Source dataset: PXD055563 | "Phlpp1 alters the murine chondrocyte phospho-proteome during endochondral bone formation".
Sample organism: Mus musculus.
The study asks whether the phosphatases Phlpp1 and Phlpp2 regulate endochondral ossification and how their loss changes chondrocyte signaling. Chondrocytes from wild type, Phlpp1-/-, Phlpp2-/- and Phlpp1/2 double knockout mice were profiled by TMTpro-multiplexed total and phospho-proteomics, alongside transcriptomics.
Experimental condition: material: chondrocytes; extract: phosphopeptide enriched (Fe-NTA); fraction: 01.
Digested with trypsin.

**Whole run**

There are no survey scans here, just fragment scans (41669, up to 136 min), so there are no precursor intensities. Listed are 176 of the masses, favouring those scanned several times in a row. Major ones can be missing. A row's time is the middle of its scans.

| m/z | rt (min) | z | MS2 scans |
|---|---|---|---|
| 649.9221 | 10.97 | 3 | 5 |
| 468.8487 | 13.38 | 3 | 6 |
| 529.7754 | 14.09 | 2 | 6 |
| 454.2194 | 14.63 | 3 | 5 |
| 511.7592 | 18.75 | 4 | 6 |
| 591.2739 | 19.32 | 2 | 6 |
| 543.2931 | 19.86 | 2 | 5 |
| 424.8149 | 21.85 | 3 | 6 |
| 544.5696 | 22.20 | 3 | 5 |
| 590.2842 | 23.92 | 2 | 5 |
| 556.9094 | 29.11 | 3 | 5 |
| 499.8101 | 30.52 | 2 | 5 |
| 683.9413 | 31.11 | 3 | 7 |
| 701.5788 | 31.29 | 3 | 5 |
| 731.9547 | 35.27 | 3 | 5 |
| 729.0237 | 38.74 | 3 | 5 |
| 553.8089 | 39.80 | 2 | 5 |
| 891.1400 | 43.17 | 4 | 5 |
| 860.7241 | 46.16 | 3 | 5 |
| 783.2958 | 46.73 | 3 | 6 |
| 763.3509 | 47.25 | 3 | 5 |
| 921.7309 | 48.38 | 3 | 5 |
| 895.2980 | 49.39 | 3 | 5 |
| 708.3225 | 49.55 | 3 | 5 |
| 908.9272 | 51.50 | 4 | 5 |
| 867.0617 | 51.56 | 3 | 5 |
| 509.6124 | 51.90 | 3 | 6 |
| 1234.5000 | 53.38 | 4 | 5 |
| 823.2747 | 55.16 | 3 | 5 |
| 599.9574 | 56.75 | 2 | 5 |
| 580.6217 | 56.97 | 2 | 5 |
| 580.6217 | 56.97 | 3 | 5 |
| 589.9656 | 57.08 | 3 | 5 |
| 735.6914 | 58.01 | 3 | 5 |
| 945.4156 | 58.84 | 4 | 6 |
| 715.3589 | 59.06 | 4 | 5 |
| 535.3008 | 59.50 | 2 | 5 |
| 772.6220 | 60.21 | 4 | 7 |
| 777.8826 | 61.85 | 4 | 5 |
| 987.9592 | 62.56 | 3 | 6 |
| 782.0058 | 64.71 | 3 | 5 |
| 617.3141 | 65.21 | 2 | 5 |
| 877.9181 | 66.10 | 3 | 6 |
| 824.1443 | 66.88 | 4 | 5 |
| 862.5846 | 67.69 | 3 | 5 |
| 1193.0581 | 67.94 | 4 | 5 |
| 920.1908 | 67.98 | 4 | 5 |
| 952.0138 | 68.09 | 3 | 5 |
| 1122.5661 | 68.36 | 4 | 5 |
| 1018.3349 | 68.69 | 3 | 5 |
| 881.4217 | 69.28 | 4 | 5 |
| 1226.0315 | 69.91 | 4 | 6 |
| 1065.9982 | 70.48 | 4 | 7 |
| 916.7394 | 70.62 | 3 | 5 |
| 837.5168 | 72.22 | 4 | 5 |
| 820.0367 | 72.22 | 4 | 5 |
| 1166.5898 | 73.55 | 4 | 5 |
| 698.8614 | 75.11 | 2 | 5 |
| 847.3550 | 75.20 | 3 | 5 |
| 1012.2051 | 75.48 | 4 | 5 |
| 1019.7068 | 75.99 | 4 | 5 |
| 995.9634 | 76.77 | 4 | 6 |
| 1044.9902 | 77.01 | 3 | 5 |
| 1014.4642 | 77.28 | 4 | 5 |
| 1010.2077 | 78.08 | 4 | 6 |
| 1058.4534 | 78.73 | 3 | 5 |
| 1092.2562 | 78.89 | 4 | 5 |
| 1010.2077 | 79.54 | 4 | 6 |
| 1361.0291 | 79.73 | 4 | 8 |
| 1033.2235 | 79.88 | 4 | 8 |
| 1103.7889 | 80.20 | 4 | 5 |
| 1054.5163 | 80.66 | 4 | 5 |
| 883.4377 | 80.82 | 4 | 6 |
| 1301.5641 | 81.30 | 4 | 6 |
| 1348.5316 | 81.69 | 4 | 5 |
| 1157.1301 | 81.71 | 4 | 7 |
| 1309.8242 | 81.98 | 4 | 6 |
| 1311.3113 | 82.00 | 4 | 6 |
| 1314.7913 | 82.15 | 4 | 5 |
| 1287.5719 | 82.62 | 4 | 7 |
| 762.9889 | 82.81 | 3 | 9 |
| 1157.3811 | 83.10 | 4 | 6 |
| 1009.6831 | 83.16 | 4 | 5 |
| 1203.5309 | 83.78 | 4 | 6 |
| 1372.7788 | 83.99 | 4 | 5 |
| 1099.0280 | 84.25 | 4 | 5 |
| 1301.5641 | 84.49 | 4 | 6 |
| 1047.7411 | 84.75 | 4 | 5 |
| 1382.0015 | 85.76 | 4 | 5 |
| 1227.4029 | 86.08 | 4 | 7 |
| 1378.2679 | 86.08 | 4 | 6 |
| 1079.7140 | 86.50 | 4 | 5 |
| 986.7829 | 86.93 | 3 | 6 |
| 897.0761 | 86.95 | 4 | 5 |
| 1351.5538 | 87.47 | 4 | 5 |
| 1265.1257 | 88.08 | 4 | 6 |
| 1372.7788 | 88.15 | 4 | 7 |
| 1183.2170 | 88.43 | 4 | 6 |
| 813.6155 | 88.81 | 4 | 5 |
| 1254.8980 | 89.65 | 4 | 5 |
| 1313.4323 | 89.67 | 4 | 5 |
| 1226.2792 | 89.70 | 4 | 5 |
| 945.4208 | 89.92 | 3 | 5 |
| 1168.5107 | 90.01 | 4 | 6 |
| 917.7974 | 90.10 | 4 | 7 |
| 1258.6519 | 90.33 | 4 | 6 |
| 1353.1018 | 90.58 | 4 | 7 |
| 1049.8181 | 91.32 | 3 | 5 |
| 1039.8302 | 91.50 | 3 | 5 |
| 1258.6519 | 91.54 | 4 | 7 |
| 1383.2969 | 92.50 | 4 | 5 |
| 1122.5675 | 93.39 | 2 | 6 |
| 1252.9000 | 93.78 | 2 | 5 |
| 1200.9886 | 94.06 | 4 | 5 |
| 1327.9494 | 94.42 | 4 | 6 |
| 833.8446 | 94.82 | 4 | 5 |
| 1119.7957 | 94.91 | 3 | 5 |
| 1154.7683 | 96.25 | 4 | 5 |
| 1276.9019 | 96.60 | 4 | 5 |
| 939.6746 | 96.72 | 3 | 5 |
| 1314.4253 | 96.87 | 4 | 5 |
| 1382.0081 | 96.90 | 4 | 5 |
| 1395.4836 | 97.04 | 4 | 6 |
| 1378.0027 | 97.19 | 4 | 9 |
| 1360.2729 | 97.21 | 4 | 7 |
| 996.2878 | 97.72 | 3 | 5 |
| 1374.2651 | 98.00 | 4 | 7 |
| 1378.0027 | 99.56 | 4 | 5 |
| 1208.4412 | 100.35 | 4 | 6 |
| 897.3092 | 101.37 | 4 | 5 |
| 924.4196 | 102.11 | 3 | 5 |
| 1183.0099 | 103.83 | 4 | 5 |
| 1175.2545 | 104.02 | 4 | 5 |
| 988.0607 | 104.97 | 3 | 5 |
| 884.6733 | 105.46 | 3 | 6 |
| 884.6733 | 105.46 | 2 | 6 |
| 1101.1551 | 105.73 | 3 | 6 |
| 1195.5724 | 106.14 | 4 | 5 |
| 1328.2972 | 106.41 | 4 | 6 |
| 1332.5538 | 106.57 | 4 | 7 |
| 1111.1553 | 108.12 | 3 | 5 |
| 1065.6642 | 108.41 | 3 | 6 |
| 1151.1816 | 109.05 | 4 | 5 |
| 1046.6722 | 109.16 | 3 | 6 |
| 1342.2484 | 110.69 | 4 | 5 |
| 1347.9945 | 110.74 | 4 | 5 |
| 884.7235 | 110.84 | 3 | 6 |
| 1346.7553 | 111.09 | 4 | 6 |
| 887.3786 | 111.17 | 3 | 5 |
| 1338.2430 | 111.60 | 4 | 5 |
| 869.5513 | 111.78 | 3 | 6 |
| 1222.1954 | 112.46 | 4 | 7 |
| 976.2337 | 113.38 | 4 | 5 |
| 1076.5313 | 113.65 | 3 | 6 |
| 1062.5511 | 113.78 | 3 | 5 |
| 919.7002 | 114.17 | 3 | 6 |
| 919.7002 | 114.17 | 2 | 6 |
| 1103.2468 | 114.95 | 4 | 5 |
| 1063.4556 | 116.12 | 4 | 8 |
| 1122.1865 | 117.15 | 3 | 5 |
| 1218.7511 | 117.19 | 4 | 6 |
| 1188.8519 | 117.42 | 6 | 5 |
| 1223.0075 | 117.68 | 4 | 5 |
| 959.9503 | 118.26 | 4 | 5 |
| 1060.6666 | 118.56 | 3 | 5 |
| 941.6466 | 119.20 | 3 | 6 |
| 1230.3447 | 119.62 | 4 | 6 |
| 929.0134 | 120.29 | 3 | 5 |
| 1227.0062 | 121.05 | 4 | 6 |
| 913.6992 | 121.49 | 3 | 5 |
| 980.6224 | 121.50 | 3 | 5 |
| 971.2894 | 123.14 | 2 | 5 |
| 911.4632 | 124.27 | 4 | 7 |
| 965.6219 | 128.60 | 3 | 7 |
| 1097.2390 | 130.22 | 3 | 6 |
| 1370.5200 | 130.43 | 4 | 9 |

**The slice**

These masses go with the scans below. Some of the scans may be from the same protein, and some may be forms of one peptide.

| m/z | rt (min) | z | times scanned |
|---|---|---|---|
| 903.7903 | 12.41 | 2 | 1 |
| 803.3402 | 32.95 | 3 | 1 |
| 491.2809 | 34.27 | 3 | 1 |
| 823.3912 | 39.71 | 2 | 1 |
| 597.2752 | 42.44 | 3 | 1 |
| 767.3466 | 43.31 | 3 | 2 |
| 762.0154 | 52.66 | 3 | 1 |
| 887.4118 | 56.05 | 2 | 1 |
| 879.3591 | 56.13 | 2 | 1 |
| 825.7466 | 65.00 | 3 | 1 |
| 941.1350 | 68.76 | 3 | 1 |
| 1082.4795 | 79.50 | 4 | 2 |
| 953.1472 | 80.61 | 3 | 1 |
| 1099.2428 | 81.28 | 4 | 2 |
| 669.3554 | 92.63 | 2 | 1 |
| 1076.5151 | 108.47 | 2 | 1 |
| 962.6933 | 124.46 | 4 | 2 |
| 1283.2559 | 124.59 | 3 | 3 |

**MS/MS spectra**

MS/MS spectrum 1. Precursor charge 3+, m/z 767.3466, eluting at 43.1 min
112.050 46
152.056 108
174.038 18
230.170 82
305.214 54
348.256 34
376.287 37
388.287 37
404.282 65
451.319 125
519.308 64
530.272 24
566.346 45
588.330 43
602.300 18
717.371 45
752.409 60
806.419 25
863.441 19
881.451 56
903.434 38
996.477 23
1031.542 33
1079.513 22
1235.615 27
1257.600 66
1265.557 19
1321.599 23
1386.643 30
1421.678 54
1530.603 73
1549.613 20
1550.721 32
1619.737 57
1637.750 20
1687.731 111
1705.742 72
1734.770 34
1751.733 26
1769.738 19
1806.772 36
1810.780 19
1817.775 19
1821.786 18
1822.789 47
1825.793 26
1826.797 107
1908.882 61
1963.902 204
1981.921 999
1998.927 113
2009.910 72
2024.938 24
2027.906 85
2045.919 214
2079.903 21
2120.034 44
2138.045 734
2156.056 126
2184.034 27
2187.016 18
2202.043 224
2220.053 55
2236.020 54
Top hit: [TMTpro]-VDS[Phospho]EGERM[Oxidation]DEGEDK[TMTpro]
Estimated probability: 0.90
Source protein: R3H and coiled-coil domain-containing protein 1 (R3hcc1, Q8BSI6)
Assigned peaks: 451.319 is y1, 566.346 is y2, 752.409 is y4, 881.451 is y5, 996.477 is y6, 404.282 is b1, 519.308 is b2, 863.441 is y5-H2O, 1079.513 is y7-CH4SO, 1235.615 is y8-CH4SO, 1421.678 is y10-CH4SO, 1550.721 is y11-CH4SO, 588.330 is b3-H3PO4, 717.371 is b4-H3PO4, 903.434 is b6-H3PO4, 530.272 is b7-H3PO4^2+, 1321.599 is b9-H3PO4, 1530.603 is b10-H2O, 1751.733 is b13-H3PO4, 376.287 is a1, 305.214 is intact tag

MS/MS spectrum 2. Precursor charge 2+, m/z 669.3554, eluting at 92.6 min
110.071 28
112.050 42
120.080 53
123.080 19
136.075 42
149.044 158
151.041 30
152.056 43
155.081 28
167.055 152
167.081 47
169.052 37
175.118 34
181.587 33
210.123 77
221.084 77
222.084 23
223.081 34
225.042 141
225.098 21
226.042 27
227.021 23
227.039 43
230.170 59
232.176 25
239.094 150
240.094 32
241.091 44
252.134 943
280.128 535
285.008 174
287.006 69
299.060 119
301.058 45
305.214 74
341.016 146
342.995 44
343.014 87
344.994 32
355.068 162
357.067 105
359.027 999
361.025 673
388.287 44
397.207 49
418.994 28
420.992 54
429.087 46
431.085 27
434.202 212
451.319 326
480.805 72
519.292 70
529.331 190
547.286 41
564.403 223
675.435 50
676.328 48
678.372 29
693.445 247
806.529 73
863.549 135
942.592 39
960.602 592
Top hit: [Acetyl]-AS[Phospho]PPGLELK[TMTpro]
Estimated probability: 0.99
Source protein: Transmembrane protein 74B (Tmem74b, Q8BRL3)
Assigned peaks: 451.319 is y1, 564.403 is y2, 693.445 is y3, 806.529 is y4, 863.549 is y5, 960.602 is y6, 480.805 is y6^2+, 529.331 is y7^2+, 675.435 is y3-H2O, 942.592 is y6-H2O, 280.128 is b3-H3PO4, 434.202 is b5-H3PO4, 547.286 is b6-H3PO4, 676.328 is b7-H3PO4, 252.134 is PPG internal, 397.207 is PGLE internal, 305.214 is intact tag

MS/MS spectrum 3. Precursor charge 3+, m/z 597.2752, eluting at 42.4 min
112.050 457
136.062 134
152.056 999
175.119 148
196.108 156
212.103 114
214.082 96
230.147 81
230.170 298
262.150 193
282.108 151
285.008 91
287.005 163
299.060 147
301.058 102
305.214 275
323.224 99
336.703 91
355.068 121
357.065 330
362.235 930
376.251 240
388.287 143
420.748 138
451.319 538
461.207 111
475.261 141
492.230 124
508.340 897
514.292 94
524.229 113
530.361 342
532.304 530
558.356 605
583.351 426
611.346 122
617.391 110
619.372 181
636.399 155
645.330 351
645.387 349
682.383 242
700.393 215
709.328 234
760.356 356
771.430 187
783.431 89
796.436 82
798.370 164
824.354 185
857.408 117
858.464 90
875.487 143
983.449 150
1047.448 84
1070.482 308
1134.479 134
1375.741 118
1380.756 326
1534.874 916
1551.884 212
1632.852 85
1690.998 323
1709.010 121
Top hit: [TMTpro]-GPVSGS[Phospho]PDSM[Oxidation]NVSR
Estimated probability: 0.99
Source protein: Inhibitor of nuclear factor kappa-B kinase subunit beta (Ikbkb, O88351)
Assigned peaks: 175.119 is y1, 262.150 is y2, 475.261 is y4, 709.328 is y6, 824.354 is y7, 461.207 is y8^2+, 362.235 is b1, 558.356 is b3, 645.387 is b4, 645.330 is y6-CH4SO, 760.356 is y7-CH4SO, 857.408 is y8-CH4SO, 1047.448 is y10-H3PO4, 524.229 is y10-H3PO4^2+, 1134.479 is y11-H3PO4, 771.430 is b6-H3PO4, 530.361 is a3, 617.391 is a4, 305.214 is intact tag

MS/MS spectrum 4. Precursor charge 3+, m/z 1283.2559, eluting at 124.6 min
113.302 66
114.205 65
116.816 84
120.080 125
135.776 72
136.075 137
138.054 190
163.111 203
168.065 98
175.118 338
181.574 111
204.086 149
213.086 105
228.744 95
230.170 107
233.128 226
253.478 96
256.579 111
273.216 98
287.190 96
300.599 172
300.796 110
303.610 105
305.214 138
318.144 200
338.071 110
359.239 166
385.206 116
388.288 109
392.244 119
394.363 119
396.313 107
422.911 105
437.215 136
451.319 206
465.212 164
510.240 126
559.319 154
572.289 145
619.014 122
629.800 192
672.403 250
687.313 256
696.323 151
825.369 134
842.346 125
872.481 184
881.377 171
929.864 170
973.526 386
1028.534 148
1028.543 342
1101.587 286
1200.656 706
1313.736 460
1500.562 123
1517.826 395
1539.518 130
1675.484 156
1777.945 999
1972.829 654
Top hit: [TMTpro]-SQGPRDT[Phospho]DDDEEEPDPYGFIVQTAEIAEIAR
Estimated probability: 0.85
Not ruled out: [TMTpro]-S[Phospho]QGPRDTDDDEEEPDPYGFIVQTAEIAEIAR 0.10
Source protein: Centrosomal protein of 170 kDa protein B (Cep170b, Q80U49)
Assigned peaks for the first candidate: 175.118 is y1, 359.239 is y3, 559.319 is y5, 672.403 is y6, 872.481 is y8, 973.526 is y9, 1101.587 is y10, 1200.656 is y11, 1313.736 is y12, 1517.826 is y14, 1777.945 is y16, 392.244 is b1, 929.864 is b13^2+, 1028.543 is b7-H3PO4, 572.289 is b8-H3PO4^2+, 629.800 is b9-H3PO4^2+, 687.313 is b10-H3PO4^2+, 1972.829 is b15-H3PO4, 213.086 is PD internal, 318.144 is PYG internal, 385.206 is AEIA internal, 465.212 is PYGF internal, 120.080 is imm(F), 136.075 is imm(Y), 305.214 is intact tag

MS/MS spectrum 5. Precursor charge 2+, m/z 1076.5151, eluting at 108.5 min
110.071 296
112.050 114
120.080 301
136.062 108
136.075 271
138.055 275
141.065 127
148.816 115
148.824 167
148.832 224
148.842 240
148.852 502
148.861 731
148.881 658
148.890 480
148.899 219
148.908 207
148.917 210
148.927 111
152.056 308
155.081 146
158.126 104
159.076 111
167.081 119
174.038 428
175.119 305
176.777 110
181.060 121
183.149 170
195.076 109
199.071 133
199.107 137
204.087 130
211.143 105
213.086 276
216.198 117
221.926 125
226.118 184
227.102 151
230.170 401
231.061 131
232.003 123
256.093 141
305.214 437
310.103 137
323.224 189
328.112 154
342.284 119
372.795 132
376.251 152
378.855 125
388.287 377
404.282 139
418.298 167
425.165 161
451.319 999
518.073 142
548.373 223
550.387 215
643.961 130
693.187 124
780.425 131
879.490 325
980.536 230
Top hit: no confident match

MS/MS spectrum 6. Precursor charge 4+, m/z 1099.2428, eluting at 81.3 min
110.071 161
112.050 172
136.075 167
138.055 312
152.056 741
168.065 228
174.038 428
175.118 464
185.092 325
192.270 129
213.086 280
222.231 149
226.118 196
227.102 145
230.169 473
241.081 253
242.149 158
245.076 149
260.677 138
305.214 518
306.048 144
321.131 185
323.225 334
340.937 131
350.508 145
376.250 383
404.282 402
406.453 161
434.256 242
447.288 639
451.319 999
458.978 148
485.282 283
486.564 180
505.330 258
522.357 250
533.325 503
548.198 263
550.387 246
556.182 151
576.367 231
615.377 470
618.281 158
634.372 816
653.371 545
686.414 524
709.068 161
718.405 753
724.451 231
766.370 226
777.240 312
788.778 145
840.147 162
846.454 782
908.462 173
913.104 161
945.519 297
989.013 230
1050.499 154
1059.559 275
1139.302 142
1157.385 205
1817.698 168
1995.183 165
Top hit: no peptide assigned

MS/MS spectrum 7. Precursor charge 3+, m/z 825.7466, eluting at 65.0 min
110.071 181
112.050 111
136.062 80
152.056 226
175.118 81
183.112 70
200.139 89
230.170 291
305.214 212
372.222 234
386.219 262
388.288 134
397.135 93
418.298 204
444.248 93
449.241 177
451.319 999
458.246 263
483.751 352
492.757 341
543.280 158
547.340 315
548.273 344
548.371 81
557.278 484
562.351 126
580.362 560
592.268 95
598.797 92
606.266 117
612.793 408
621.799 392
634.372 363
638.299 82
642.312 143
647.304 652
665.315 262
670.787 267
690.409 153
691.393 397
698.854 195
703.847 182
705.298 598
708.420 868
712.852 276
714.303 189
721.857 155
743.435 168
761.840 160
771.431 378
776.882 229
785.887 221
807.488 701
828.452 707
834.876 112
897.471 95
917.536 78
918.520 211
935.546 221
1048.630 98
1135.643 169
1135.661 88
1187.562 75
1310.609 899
Top hit: [TMTpro]-LESHGSS[Phospho]EESLQVQEK[TMTpro]
Estimated probability: 0.70
Not ruled out: [TMTpro]-LESHGS[Phospho]SEESLQVQEK[TMTpro] 0.30
Source protein: Versican core protein (Vcan, E9PYH0)
Assigned peaks for the first candidate: 451.319 is y1, 580.362 is y2, 708.420 is y3, 807.488 is y4, 935.546 is y5, 1048.630 is y6, 1135.661 is y7, 418.298 is b1, 547.340 is b2, 634.372 is b3, 771.431 is b4, 386.219 is b4^2+, 828.452 is b5, 458.246 is b6^2+, 606.266 is b8^2+, 670.787 is b9^2+, 714.303 is b10^2+, 834.876 is b12^2+, 562.351 is y2-H2O, 690.409 is y3-H2O, 691.393 is y3-NH3, 917.536 is y5-H2O, 918.520 is y5-NH3, 897.471 is b6-H2O, 449.241 is b6-H2O^2+, 492.757 is b7-H3PO4^2+, 557.278 is b8-H3PO4^2+, 621.799 is b9-H3PO4^2+, 665.315 is b10-H3PO4^2+, 705.298 is b10-H2O^2+, 721.857 is b11-H3PO4^2+, 761.840 is b11-H2O^2+, 785.887 is b12-H3PO4^2+, 743.435 is a4, 110.071 is imm(H), 305.214 is intact tag

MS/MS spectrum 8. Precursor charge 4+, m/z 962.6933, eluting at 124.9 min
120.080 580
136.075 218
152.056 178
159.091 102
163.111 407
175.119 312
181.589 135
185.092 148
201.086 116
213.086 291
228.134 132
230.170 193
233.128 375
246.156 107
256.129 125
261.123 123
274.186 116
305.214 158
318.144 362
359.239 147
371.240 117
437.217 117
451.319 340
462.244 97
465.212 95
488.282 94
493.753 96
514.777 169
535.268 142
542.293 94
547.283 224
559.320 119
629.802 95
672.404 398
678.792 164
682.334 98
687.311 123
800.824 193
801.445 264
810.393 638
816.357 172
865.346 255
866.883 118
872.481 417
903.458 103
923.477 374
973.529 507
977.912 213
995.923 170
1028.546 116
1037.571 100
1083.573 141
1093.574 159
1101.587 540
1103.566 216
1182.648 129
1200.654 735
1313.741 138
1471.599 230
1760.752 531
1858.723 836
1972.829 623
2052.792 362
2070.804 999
Same neutral mass as scan 4, in a different charge state and at about the same time. A modification may sit on another residue here, which would move the fragments between the two sites. Shared peaks include scan 4's y3, y5, y6, y8, y9, y10, y11 and y12.
Top hit: [TMTpro]-S[Phospho]QGPRDTDDDEEEPDPYGFIVQTAEIAEIAR
Estimated probability: 0.70
Not ruled out: [TMTpro]-SQGPRDT[Phospho]DDDEEEPDPYGFIVQTAEIAEIAR 0.30
Source protein: Centrosomal protein of 170 kDa protein B (Cep170b, Q80U49)
Assigned peaks for the first candidate: 175.119 is y1, 246.156 is y2, 359.239 is y3, 488.282 is y4, 559.320 is y5, 672.404 is y6, 801.445 is y7, 872.481 is y8, 973.529 is y9, 1101.587 is y10, 1200.654 is y11, 1313.741 is y12, 678.792 is b9^2+, 1471.599 is b10, 800.824 is b11^2+, 865.346 is b12^2+, 1858.723 is b13, 2070.804 is b15, 542.293 is y5-NH3, 1083.573 is y10-H2O, 1182.648 is y11-H2O, 1028.546 is b7-H3PO4, 514.777 is b7-H3PO4^2+, 629.802 is b9-H3PO4^2+, 687.311 is b10-H3PO4^2+, 816.357 is b12-H3PO4^2+, 1760.752 is b13-H3PO4, 1972.829 is b15-H3PO4, 2052.792 is b15-H2O, 185.092 is PD-CO internal, 201.086 is AE internal, 213.086 is PD internal, 228.134 is VQ internal, 233.128 is PY-CO internal, 261.123 is PY internal, 318.144 is PYG internal, 465.212 is PYGF internal, 120.080 is imm(F), 136.075 is imm(Y), 305.214 is intact tag

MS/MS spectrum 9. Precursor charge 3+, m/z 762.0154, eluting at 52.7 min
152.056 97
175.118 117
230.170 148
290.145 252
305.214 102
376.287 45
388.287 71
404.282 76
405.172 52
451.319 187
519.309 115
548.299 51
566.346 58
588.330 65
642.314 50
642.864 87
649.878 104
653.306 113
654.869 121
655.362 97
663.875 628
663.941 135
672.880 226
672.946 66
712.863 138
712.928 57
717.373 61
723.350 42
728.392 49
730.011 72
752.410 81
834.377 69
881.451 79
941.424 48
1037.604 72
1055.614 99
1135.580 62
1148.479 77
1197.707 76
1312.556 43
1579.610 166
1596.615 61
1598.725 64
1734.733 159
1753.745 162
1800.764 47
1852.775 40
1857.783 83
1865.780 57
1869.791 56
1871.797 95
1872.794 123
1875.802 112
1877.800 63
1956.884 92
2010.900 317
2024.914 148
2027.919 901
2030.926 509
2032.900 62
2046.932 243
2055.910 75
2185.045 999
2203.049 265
Against scan 1, this peptide measures about 15.99 Da lighter. The peaks in common include that scan's b1, b2, y1, y2, y4 and y5.
Top hit: [TMTpro]-VDS[Phospho]EGERMDEGEDK[TMTpro]
Estimated probability: 0.90
Source protein: R3H and coiled-coil domain-containing protein 1 (R3hcc1, Q8BSI6)
Assigned peaks: 451.319 is y1, 566.346 is y2, 752.410 is y4, 881.451 is y5, 642.314 is y8^2+, 1598.725 is y11, 404.282 is b1, 519.309 is b2, 834.377 is y12-H3PO4^2+, 588.330 is b3-H3PO4, 717.373 is b4-H3PO4, 653.306 is b9-H3PO4^2+, 376.287 is a1, 305.214 is intact tag

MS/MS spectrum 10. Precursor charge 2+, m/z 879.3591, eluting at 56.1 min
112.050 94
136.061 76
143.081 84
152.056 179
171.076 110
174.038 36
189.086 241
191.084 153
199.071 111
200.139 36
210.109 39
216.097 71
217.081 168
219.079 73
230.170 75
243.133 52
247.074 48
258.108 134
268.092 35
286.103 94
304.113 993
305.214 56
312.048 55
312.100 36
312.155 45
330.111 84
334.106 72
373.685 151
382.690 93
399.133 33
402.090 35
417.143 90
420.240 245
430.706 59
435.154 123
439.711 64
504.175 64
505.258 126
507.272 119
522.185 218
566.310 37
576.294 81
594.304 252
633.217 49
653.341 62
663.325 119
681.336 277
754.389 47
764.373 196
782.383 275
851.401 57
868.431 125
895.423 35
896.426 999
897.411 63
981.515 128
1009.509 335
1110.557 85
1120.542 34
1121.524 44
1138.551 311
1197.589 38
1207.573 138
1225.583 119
Top hit: [TMTpro]-DSSSTNLESMDTS[Phospho]
Estimated probability: 0.60
Not ruled out: [TMTpro]-DSSSTNLESMDT[Phospho]S 0.35
Source protein: Cullin-associated NEDD8-dissociated protein 1 (Cand1, Q6ZQ38)
Assigned peaks for the first candidate: 402.090 is y3, 420.240 is b1, 507.272 is b2, 594.304 is b3, 681.336 is b4, 782.383 is b5, 896.426 is b6, 1009.509 is b7, 1138.551 is b8, 1225.583 is b9, 189.086 is y2-H3PO4, 304.113 is y3-H3PO4, 435.154 is y4-H3PO4, 522.185 is y5-H3PO4, 576.294 is b3-H2O, 663.325 is b4-H2O, 764.373 is b5-H2O, 1120.542 is b8-H2O, 1121.524 is b8-NH3, 1207.573 is b9-H2O, 566.310 is a3, 653.341 is a4, 754.389 is a5, 868.431 is a6, 981.515 is a7, 1110.557 is a8, 1197.589 is a9, 191.084 is SM-CO internal, 199.071 is ES-H2O internal, 216.097 is TN internal, 217.081 is ES internal, 219.079 is SM internal, 243.133 is LE internal, 247.074 is MD internal, 334.106 is SMD internal, 305.214 is intact tag

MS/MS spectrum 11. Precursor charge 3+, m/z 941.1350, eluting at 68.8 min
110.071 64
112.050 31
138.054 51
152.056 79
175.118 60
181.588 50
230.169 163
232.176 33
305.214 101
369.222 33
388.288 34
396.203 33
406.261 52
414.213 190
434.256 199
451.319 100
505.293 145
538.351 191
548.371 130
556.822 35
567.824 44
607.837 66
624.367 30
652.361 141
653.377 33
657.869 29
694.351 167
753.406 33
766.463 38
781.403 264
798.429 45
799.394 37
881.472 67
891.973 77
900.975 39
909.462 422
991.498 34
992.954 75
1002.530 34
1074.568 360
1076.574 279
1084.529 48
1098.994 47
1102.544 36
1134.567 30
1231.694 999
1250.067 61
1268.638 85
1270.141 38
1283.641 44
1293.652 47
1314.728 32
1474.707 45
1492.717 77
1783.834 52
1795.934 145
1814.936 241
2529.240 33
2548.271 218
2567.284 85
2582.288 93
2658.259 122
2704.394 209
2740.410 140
Top hit: [TMTpro]-EAFEQPQTSST[Phospho]PPRDLDSK[TMTpro]
Estimated probability: 0.95
Source protein: Dual specificity mitogen-activated protein kinase kinase 6 (Map2k6, P70236)
Assigned peaks: 451.319 is y1, 538.351 is y2, 653.377 is y3, 766.463 is y4, 567.824 is y7^2+, 1231.694 is y8, 434.256 is b1, 505.293 is b2, 652.361 is b3, 781.403 is b4, 909.462 is b5, 1134.567 is b7, 607.837 is y8-NH3^2+, 1314.728 is y9-H3PO4, 657.869 is y9-H3PO4^2+, 1492.717 is b11-H3PO4, 406.261 is a1, 624.367 is a3, 753.406 is a4, 881.472 is a5, 694.351 is PPRDLD internal, 305.214 is intact tag

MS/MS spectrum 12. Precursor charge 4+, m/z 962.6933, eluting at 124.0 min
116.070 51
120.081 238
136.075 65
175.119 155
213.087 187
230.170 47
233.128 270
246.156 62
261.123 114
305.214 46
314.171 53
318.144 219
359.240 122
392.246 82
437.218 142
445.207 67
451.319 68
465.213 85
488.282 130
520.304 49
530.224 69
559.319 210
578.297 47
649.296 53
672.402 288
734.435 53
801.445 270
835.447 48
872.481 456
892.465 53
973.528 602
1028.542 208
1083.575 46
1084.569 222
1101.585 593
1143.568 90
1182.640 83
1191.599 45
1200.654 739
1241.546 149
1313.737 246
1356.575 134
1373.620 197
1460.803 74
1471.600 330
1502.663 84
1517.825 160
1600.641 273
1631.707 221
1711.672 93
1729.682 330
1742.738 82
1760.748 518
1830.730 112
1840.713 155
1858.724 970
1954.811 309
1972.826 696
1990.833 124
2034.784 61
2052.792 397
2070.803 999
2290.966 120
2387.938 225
Same neutral mass as scan 4, at another charge. The peaks in common include that scan's y5, y6, y8, y9, y10, y11, y12 and y14.
Top hit: [TMTpro]-SQGPRDT[Phospho]DDDEEEPDPYGFIVQTAEIAEIAR
Estimated probability: 0.98
Source protein: Centrosomal protein of 170 kDa protein B (Cep170b, Q80U49)
Assigned peaks: 175.119 is y1, 246.156 is y2, 359.240 is y3, 488.282 is y4, 559.319 is y5, 672.402 is y6, 801.445 is y7, 872.481 is y8, 973.528 is y9, 1101.585 is y10, 1200.654 is y11, 1313.737 is y12, 1460.803 is y13, 1517.825 is y14, 392.246 is b1, 520.304 is b2, 1241.546 is b8, 1356.575 is b9, 1471.600 is b10, 1600.641 is b11, 1729.682 is b12, 1858.724 is b13, 2070.803 is b15, 2387.938 is b18, 1083.575 is y10-H2O, 1084.569 is y10-NH3, 1182.640 is y11-H2O, 1028.542 is b7-H3PO4, 1143.568 is b8-H3PO4, 1373.620 is b10-H3PO4, 1502.663 is b11-H3PO4, 1631.707 is b12-H3PO4, 1711.672 is b12-H2O, 1760.748 is b13-H3PO4, 1840.713 is b13-H2O, 1972.826 is b15-H3PO4, 2052.792 is b15-H2O, 1830.730 is a13, 213.087 is PD internal, 233.128 is PY-CO internal, 261.123 is PY internal, 314.171 is AEI internal, 318.144 is PYG internal, 465.213 is PYGF internal, 530.224 is PDPYG internal, 578.297 is PYGFI internal, 120.081 is imm(F), 136.075 is imm(Y), 305.214 is intact tag

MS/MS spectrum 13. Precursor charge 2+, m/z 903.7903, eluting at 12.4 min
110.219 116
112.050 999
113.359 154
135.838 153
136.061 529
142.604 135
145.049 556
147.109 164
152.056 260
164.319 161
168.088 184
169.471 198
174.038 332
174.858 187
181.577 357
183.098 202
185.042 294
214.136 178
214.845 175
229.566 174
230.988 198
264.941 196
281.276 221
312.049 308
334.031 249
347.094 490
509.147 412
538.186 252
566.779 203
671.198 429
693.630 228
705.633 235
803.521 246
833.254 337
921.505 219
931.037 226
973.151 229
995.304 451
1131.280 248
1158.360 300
Top hit: no peptide assigned

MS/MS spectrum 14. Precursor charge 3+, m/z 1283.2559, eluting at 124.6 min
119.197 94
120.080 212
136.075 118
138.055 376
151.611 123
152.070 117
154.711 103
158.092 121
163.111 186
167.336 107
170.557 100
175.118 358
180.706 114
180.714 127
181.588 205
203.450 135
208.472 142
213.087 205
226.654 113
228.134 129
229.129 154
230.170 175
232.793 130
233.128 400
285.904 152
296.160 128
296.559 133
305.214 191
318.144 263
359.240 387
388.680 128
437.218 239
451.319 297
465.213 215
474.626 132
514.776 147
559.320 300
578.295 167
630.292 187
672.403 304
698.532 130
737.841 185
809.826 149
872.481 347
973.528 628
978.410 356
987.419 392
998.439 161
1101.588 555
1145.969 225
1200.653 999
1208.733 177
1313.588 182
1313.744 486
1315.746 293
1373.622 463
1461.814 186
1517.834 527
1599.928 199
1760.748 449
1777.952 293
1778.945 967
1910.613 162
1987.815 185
Same precursor as scan 4 and at about the same time. Shared peaks include that scan's y6, y8, y9, y10, y11, y12, y14 and y16.
Top hit: [TMTpro]-SQGPRDT[Phospho]DDDEEEPDPYGFIVQTAEIAEIAR
Estimated probability: 0.50
Not ruled out: [TMTpro]-S[Phospho]QGPRDTDDDEEEPDPYGFIVQTAEIAEIAR 0.45
Source protein: Centrosomal protein of 170 kDa protein B (Cep170b, Q80U49)
Assigned peaks for the first candidate: 175.118 is y1, 359.240 is y3, 559.320 is y5, 672.403 is y6, 872.481 is y8, 973.528 is y9, 1101.588 is y10, 1200.653 is y11, 1313.744 is y12, 1517.834 is y14, 1777.952 is y16, 158.092 is y1-NH3, 229.129 is y2-NH3, 514.776 is b7-H3PO4^2+, 1373.622 is b10-H3PO4, 1760.748 is b13-H3PO4, 213.087 is PD internal, 228.134 is VQ internal, 318.144 is PYG internal, 465.213 is PYGF internal, 578.295 is PYGFI internal, 120.080 is imm(F), 136.075 is imm(Y), 305.214 is intact tag

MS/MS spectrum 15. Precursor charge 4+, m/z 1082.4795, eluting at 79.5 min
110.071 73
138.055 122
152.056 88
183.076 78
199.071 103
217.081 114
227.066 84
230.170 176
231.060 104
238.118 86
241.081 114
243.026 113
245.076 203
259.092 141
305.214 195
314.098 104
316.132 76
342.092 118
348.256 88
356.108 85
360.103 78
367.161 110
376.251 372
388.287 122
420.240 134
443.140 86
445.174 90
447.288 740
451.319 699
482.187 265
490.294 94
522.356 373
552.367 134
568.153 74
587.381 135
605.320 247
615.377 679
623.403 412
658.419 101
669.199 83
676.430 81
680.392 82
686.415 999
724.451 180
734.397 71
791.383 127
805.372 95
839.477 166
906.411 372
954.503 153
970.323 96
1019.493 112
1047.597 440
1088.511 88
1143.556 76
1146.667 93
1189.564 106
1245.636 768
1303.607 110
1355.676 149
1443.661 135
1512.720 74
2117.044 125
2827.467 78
Top hit: [TMTpro]-GQN[Deamidated]GEDLS[Phospho]T[Phospho]GGASPSAEGEPMSESLVQPGHDSEATK[TMTpro] as its M+1 isotope
Estimated probability: 0.90
Source protein: Protein HEXIM1 (Hexim1, Q8R409)
Assigned peaks: 451.319 is y1, 552.367 is y2, 623.403 is y3, 839.477 is y5, 420.240 is y5^2+, 954.503 is y6, 1245.636 is y9, 2117.044 is y17, 490.294 is b2, 605.320 is b3, 791.383 is b5, 906.411 is b6, 1019.493 is b7, 1355.676 is y10-H2O, 1088.511 is b8-H3PO4, 316.132 is PMS internal, 445.174 is EPMS internal, 110.071 is imm(H), 305.214 is intact tag

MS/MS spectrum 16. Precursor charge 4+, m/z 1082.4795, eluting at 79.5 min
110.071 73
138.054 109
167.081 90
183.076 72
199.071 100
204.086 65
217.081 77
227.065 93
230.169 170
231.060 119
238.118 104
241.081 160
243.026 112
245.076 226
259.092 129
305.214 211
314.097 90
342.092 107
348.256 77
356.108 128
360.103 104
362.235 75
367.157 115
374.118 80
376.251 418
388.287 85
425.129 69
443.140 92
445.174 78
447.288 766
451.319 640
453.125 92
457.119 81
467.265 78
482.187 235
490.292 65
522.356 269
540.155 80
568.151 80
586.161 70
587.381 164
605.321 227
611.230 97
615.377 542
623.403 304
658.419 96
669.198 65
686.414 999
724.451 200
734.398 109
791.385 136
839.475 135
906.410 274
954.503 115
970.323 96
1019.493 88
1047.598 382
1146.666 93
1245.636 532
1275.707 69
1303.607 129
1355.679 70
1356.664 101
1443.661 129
Top hit: [TMTpro]-GQN[Deamidated]GEDLS[Phospho]T[Phospho]GGASPSAEGEPMSESLVQPGHDSEATK[TMTpro] as its M+1 isotope
Estimated probability: 0.90
Source protein: Protein HEXIM1 (Hexim1, Q8R409)
Assigned peaks: 451.319 is y1, 623.403 is y3, 839.475 is y5, 954.503 is y6, 1245.636 is y9, 362.235 is b1, 490.292 is b2, 605.321 is b3, 791.385 is b5, 906.410 is b6, 1019.493 is b7, 1355.679 is y10-H2O, 1356.664 is y10-NH3, 445.174 is EPMS internal, 110.071 is imm(H), 305.214 is intact tag

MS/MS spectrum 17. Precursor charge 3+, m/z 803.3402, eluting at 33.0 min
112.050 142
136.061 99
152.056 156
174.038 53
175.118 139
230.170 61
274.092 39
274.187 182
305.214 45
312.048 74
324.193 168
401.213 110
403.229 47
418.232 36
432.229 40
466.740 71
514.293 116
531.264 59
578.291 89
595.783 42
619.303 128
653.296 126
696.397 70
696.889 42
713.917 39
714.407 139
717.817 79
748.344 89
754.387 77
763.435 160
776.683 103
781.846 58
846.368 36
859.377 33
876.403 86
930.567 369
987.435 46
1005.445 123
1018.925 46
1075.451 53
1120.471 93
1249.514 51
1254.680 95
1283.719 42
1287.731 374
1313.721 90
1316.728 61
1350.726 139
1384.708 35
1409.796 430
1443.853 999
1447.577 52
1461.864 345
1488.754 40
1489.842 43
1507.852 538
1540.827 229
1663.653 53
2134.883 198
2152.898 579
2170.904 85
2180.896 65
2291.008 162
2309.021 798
Top hit: [TMTpro]-RADSES[Phospho]EEDEQESEEVR
Estimated probability: 0.98
Source protein: Splicing factor C9orf78 homolog (Q3TQI7)
Assigned peaks: 175.118 is y1, 274.187 is y2, 403.229 is y3, 619.303 is y5, 748.344 is y6, 876.403 is y7, 1005.445 is y8, 1120.471 is y9, 1249.514 is y10, 324.193 is b3^2+, 432.229 is b5^2+, 859.377 is y7-NH3, 987.435 is y8-H2O, 1447.577 is y12-H3PO4, 1663.653 is y14-H3PO4, 466.740 is b6-H3PO4^2+, 531.264 is b7-H3PO4^2+, 595.783 is b8-H3PO4^2+, 653.296 is b9-H3PO4^2+, 717.817 is b10-H3PO4^2+, 781.846 is b11-H3PO4^2+, 846.368 is b12-H3PO4^2+, 1018.925 is b15-H3PO4^2+, 305.214 is intact tag

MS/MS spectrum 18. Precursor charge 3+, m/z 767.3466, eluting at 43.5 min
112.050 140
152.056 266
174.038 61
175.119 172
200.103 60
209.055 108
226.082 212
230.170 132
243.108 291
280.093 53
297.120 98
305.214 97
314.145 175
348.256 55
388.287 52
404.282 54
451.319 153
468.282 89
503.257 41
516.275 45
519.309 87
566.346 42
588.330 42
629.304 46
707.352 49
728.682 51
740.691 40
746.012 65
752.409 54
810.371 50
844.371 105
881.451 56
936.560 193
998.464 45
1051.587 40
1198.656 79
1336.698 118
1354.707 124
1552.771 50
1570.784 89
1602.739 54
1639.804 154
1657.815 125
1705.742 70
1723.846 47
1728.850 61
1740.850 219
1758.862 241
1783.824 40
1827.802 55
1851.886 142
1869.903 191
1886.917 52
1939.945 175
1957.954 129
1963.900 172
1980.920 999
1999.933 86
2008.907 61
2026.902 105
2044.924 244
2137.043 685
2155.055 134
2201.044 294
Same precursor as scan 1 and at about the same time. Shared peaks include that scan's b1, b2, y1, y2, y4 and y5.
Top hit: [TMTpro]-VDS[Phospho]EGERM[Oxidation]DEGEDK[TMTpro]
Estimated probability: 0.90
Source protein: R3H and coiled-coil domain-containing protein 1 (R3hcc1, Q8BSI6)
Assigned peaks: 451.319 is y1, 566.346 is y2, 752.409 is y4, 881.451 is y5, 404.282 is b1, 519.309 is b2, 588.330 is b3-H3PO4, 746.012 is precursor-CH4SO^3+, 305.214 is intact tag

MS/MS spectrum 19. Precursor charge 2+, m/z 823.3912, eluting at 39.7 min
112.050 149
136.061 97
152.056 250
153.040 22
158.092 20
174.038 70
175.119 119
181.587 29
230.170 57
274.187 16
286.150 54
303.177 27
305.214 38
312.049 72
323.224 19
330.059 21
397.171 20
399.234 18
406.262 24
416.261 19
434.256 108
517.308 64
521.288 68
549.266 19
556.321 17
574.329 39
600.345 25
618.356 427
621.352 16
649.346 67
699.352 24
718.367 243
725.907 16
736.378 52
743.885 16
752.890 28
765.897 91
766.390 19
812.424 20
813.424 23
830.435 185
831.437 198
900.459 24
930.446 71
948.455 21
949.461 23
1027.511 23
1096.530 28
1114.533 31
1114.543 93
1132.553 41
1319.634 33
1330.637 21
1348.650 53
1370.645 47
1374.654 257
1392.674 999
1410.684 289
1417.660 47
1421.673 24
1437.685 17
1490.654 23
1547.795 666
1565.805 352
Top hit: [TMTpro]-ESQS[Phospho]PDTTIQR
Estimated probability: 0.99
Source protein: Transportin-1 (Tnpo1, Q8BFY9)
Assigned peaks: 175.119 is y1, 303.177 is y2, 416.261 is y3, 517.308 is y4, 618.356 is y5, 830.435 is y7, 434.256 is b1, 521.288 is b2, 649.346 is b3, 158.092 is y1-NH3, 286.150 is y2-NH3, 399.234 is y3-NH3, 600.345 is y5-H2O, 812.424 is y7-H2O, 1027.511 is y9-H3PO4, 1114.543 is y10-H3PO4, 718.367 is b4-H3PO4, 930.446 is b6-H3PO4, 1132.553 is b8-H3PO4, 406.262 is a1, 621.352 is a3, 305.214 is intact tag, 831.437 is y7 13C

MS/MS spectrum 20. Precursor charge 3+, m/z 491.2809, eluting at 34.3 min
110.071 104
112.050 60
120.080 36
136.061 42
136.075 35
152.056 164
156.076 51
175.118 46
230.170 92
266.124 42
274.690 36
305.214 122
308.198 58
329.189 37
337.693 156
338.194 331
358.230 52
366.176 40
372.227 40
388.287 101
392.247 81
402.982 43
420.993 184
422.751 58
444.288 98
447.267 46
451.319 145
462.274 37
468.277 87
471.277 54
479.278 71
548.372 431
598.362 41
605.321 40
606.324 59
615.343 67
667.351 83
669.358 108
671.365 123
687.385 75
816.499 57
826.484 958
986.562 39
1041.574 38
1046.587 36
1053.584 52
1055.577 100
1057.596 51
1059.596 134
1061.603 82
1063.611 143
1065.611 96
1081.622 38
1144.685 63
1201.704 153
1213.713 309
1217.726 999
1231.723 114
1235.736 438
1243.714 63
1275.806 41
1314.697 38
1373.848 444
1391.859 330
Top hit: [TMTpro]-RPGQT[Phospho]PK[TMTpro]
Estimated probability: 0.99
Source protein: Protein regulator of cytokinesis 1 (Prc1, Q99K43)
Assigned peaks: 451.319 is y1, 548.372 is y2, 274.690 is y2^2+, 308.198 is b3^2+, 372.227 is b4^2+, 598.362 is b3-NH3, 826.484 is b5-H3PO4, 462.274 is b6-H3PO4^2+, 305.214 is intact tag

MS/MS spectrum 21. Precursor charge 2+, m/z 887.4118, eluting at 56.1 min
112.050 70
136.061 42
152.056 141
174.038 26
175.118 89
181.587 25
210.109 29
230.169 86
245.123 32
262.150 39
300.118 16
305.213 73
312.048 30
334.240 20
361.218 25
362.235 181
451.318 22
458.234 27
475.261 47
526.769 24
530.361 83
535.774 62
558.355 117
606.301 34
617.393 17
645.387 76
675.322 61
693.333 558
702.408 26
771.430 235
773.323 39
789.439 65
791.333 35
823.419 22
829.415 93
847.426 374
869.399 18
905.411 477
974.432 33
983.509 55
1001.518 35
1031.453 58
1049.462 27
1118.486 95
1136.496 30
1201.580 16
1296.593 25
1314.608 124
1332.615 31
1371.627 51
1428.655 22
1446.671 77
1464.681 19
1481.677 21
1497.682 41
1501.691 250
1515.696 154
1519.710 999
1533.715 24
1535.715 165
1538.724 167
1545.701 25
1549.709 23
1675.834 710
Relative to scan 3, this peptide measures about 15.99 Da lighter. The peaks in common include that scan's b1, b3, b4, y1, y2 and y4. Moved by the same mass: scan 3's y6 to 693.333.
Top hit: [TMTpro]-GPVSGS[Phospho]PDSMNVSR
Estimated probability: 0.99
Source protein: Inhibitor of nuclear factor kappa-B kinase subunit beta (Ikbkb, O88351)
Assigned peaks: 175.118 is y1, 262.150 is y2, 361.218 is y3, 475.261 is y4, 606.301 is y5, 693.333 is y6, 905.411 is y8, 362.235 is b1, 558.355 is b3, 645.387 is b4, 702.408 is b5, 869.399 is b6, 245.123 is y2-NH3, 458.234 is y4-NH3, 675.322 is y6-H2O, 791.333 is y7-NH3, 974.432 is y9-H3PO4, 1031.453 is y10-H3PO4, 1118.486 is y11-H3PO4, 1314.608 is y13-H3PO4, 771.430 is b6-H3PO4, 983.509 is b8-H3PO4, 1201.580 is b10-H3PO4, 334.240 is a1, 530.361 is a3, 617.393 is a4, 300.118 is PDS internal, 305.213 is intact tag

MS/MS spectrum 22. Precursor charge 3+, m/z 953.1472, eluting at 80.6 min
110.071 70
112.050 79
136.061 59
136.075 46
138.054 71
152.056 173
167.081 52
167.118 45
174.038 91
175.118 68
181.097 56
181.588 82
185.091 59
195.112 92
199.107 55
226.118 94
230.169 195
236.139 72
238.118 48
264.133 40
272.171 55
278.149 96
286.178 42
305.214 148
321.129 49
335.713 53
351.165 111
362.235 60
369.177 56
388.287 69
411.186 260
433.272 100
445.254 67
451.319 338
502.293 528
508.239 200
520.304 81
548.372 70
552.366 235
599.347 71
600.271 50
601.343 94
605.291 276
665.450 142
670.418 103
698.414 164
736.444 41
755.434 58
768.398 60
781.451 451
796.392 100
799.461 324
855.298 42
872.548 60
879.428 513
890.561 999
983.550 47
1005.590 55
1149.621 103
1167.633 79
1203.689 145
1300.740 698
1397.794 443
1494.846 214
Top hit: [TMTpro]-GAS[Phospho]PVTPSTT[Phospho]PPPPTDPQLTK[TMTpro]
Estimated probability: 0.70
Not ruled out: [TMTpro]-GAS[Phospho]PVTPST[Phospho]TPPPPTDPQLTK[TMTpro] 0.20; [TMTpro]-GAS[Phospho]PVTPS[Phospho]TTPPPPTDPQLTK[TMTpro] 0.05
Source protein: Centrosomal protein of 170 kDa protein B (Cep170b, Q80U49)
Assigned peaks for the first candidate: 451.319 is y1, 552.366 is y2, 665.450 is y3, 890.561 is y5, 1005.590 is y6, 1203.689 is y8, 1300.740 is y9, 1397.794 is y10, 1494.846 is y11, 362.235 is b1, 433.272 is b2, 600.271 is b3, 796.392 is b5, 872.548 is y5-H2O, 502.293 is b3-H3PO4, 599.347 is b4-H3PO4, 698.414 is b5-H3PO4, 799.461 is b6-H3PO4, 879.428 is b6-H2O, 983.550 is b8-H3PO4, 768.398 is a5, 167.081 is PS-H2O internal, 167.118 is PP-CO internal, 181.097 is TP-H2O internal, 185.091 is PS internal, 195.112 is PP internal, 199.107 is TP internal, 226.118 is PQ internal, 411.186 is PPTD internal, 508.239 is PPPTD internal, 605.291 is PPPPTD internal, 305.214 is intact tag

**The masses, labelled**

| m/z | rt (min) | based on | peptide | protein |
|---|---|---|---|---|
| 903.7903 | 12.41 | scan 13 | unlabelled | - |
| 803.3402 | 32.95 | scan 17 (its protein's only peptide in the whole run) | [TMTpro]-RADSES[Phospho]EEDEQESEEVR | Splicing factor C9orf78 homolog (Q3TQI7) (rests on one peptide) |
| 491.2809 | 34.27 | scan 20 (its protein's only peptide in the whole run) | [TMTpro]-RPGQT[Phospho]PK[TMTpro] | Prc1 (rests on one peptide) |
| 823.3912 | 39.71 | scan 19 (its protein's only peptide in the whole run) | [TMTpro]-ESQS[Phospho]PDTTIQR | Tnpo1 (rests on one peptide) |
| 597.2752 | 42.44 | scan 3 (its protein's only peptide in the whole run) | [TMTpro]-GPVSGS[Phospho]PDSM[Oxidation]NVSR | Ikbkb (rests on one peptide) |
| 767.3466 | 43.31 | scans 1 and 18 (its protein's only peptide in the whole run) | [TMTpro]-VDS[Phospho]EGERM[Oxidation]DEGEDK[TMTpro] | R3hcc1 (rests on one peptide) |
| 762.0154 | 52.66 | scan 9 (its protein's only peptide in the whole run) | [TMTpro]-VDS[Phospho]EGERMDEGEDK[TMTpro] | R3hcc1 (rests on one peptide) |
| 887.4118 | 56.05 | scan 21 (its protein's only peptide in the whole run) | [TMTpro]-GPVSGS[Phospho]PDSMNVSR | Ikbkb (rests on one peptide) |
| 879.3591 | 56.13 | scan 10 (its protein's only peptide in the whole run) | [TMTpro]-DSSSTNLESMDTS[Phospho] (site uncertain) | Cand1 (rests on one peptide) |
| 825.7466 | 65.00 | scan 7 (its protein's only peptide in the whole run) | [TMTpro]-LESHGSS[Phospho]EESLQVQEK[TMTpro] (site uncertain) | Vcan (rests on one peptide) |
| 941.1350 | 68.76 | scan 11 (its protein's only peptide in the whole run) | [TMTpro]-EAFEQPQTSST[Phospho]PPRDLDSK[TMTpro] | Map2k6 (rests on one peptide) |
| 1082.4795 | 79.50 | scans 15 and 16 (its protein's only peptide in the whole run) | [TMTpro]-GQN[Deamidated]GEDLS[Phospho]T[Phospho]GGASPSAEGEPMSESLVQPGHDSEATK[TMTpro] as its M+1 isotope | Hexim1 (rests on one peptide) |
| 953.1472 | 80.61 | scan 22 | [TMTpro]-GAS[Phospho]PVTPSTT[Phospho]PPPPTDPQLTK[TMTpro] (site uncertain) | Cep170b |
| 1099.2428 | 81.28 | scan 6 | unlabelled | - |
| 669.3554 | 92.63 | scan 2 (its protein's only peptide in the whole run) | [Acetyl]-AS[Phospho]PPGLELK[TMTpro] | Tmem74b (rests on one peptide) |
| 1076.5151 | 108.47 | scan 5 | unlabelled | - |
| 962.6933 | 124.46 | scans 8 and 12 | [TMTpro]-SQGPRDT[Phospho]DDDEEEPDPYGFIVQTAEIAEIAR | Cep170b |
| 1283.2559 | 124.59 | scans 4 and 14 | [TMTpro]-SQGPRDT[Phospho]DDDEEEPDPYGFIVQTAEIAEIAR (site uncertain) | Cep170b |

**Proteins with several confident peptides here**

- Scans 4, 8, 12, 14 and 22: 2 peptides of Centrosomal protein of 170 kDa protein B (Cep170b, Q80U49). These scans cover residues 532-552 and 1283-1313 of its 1574 residues.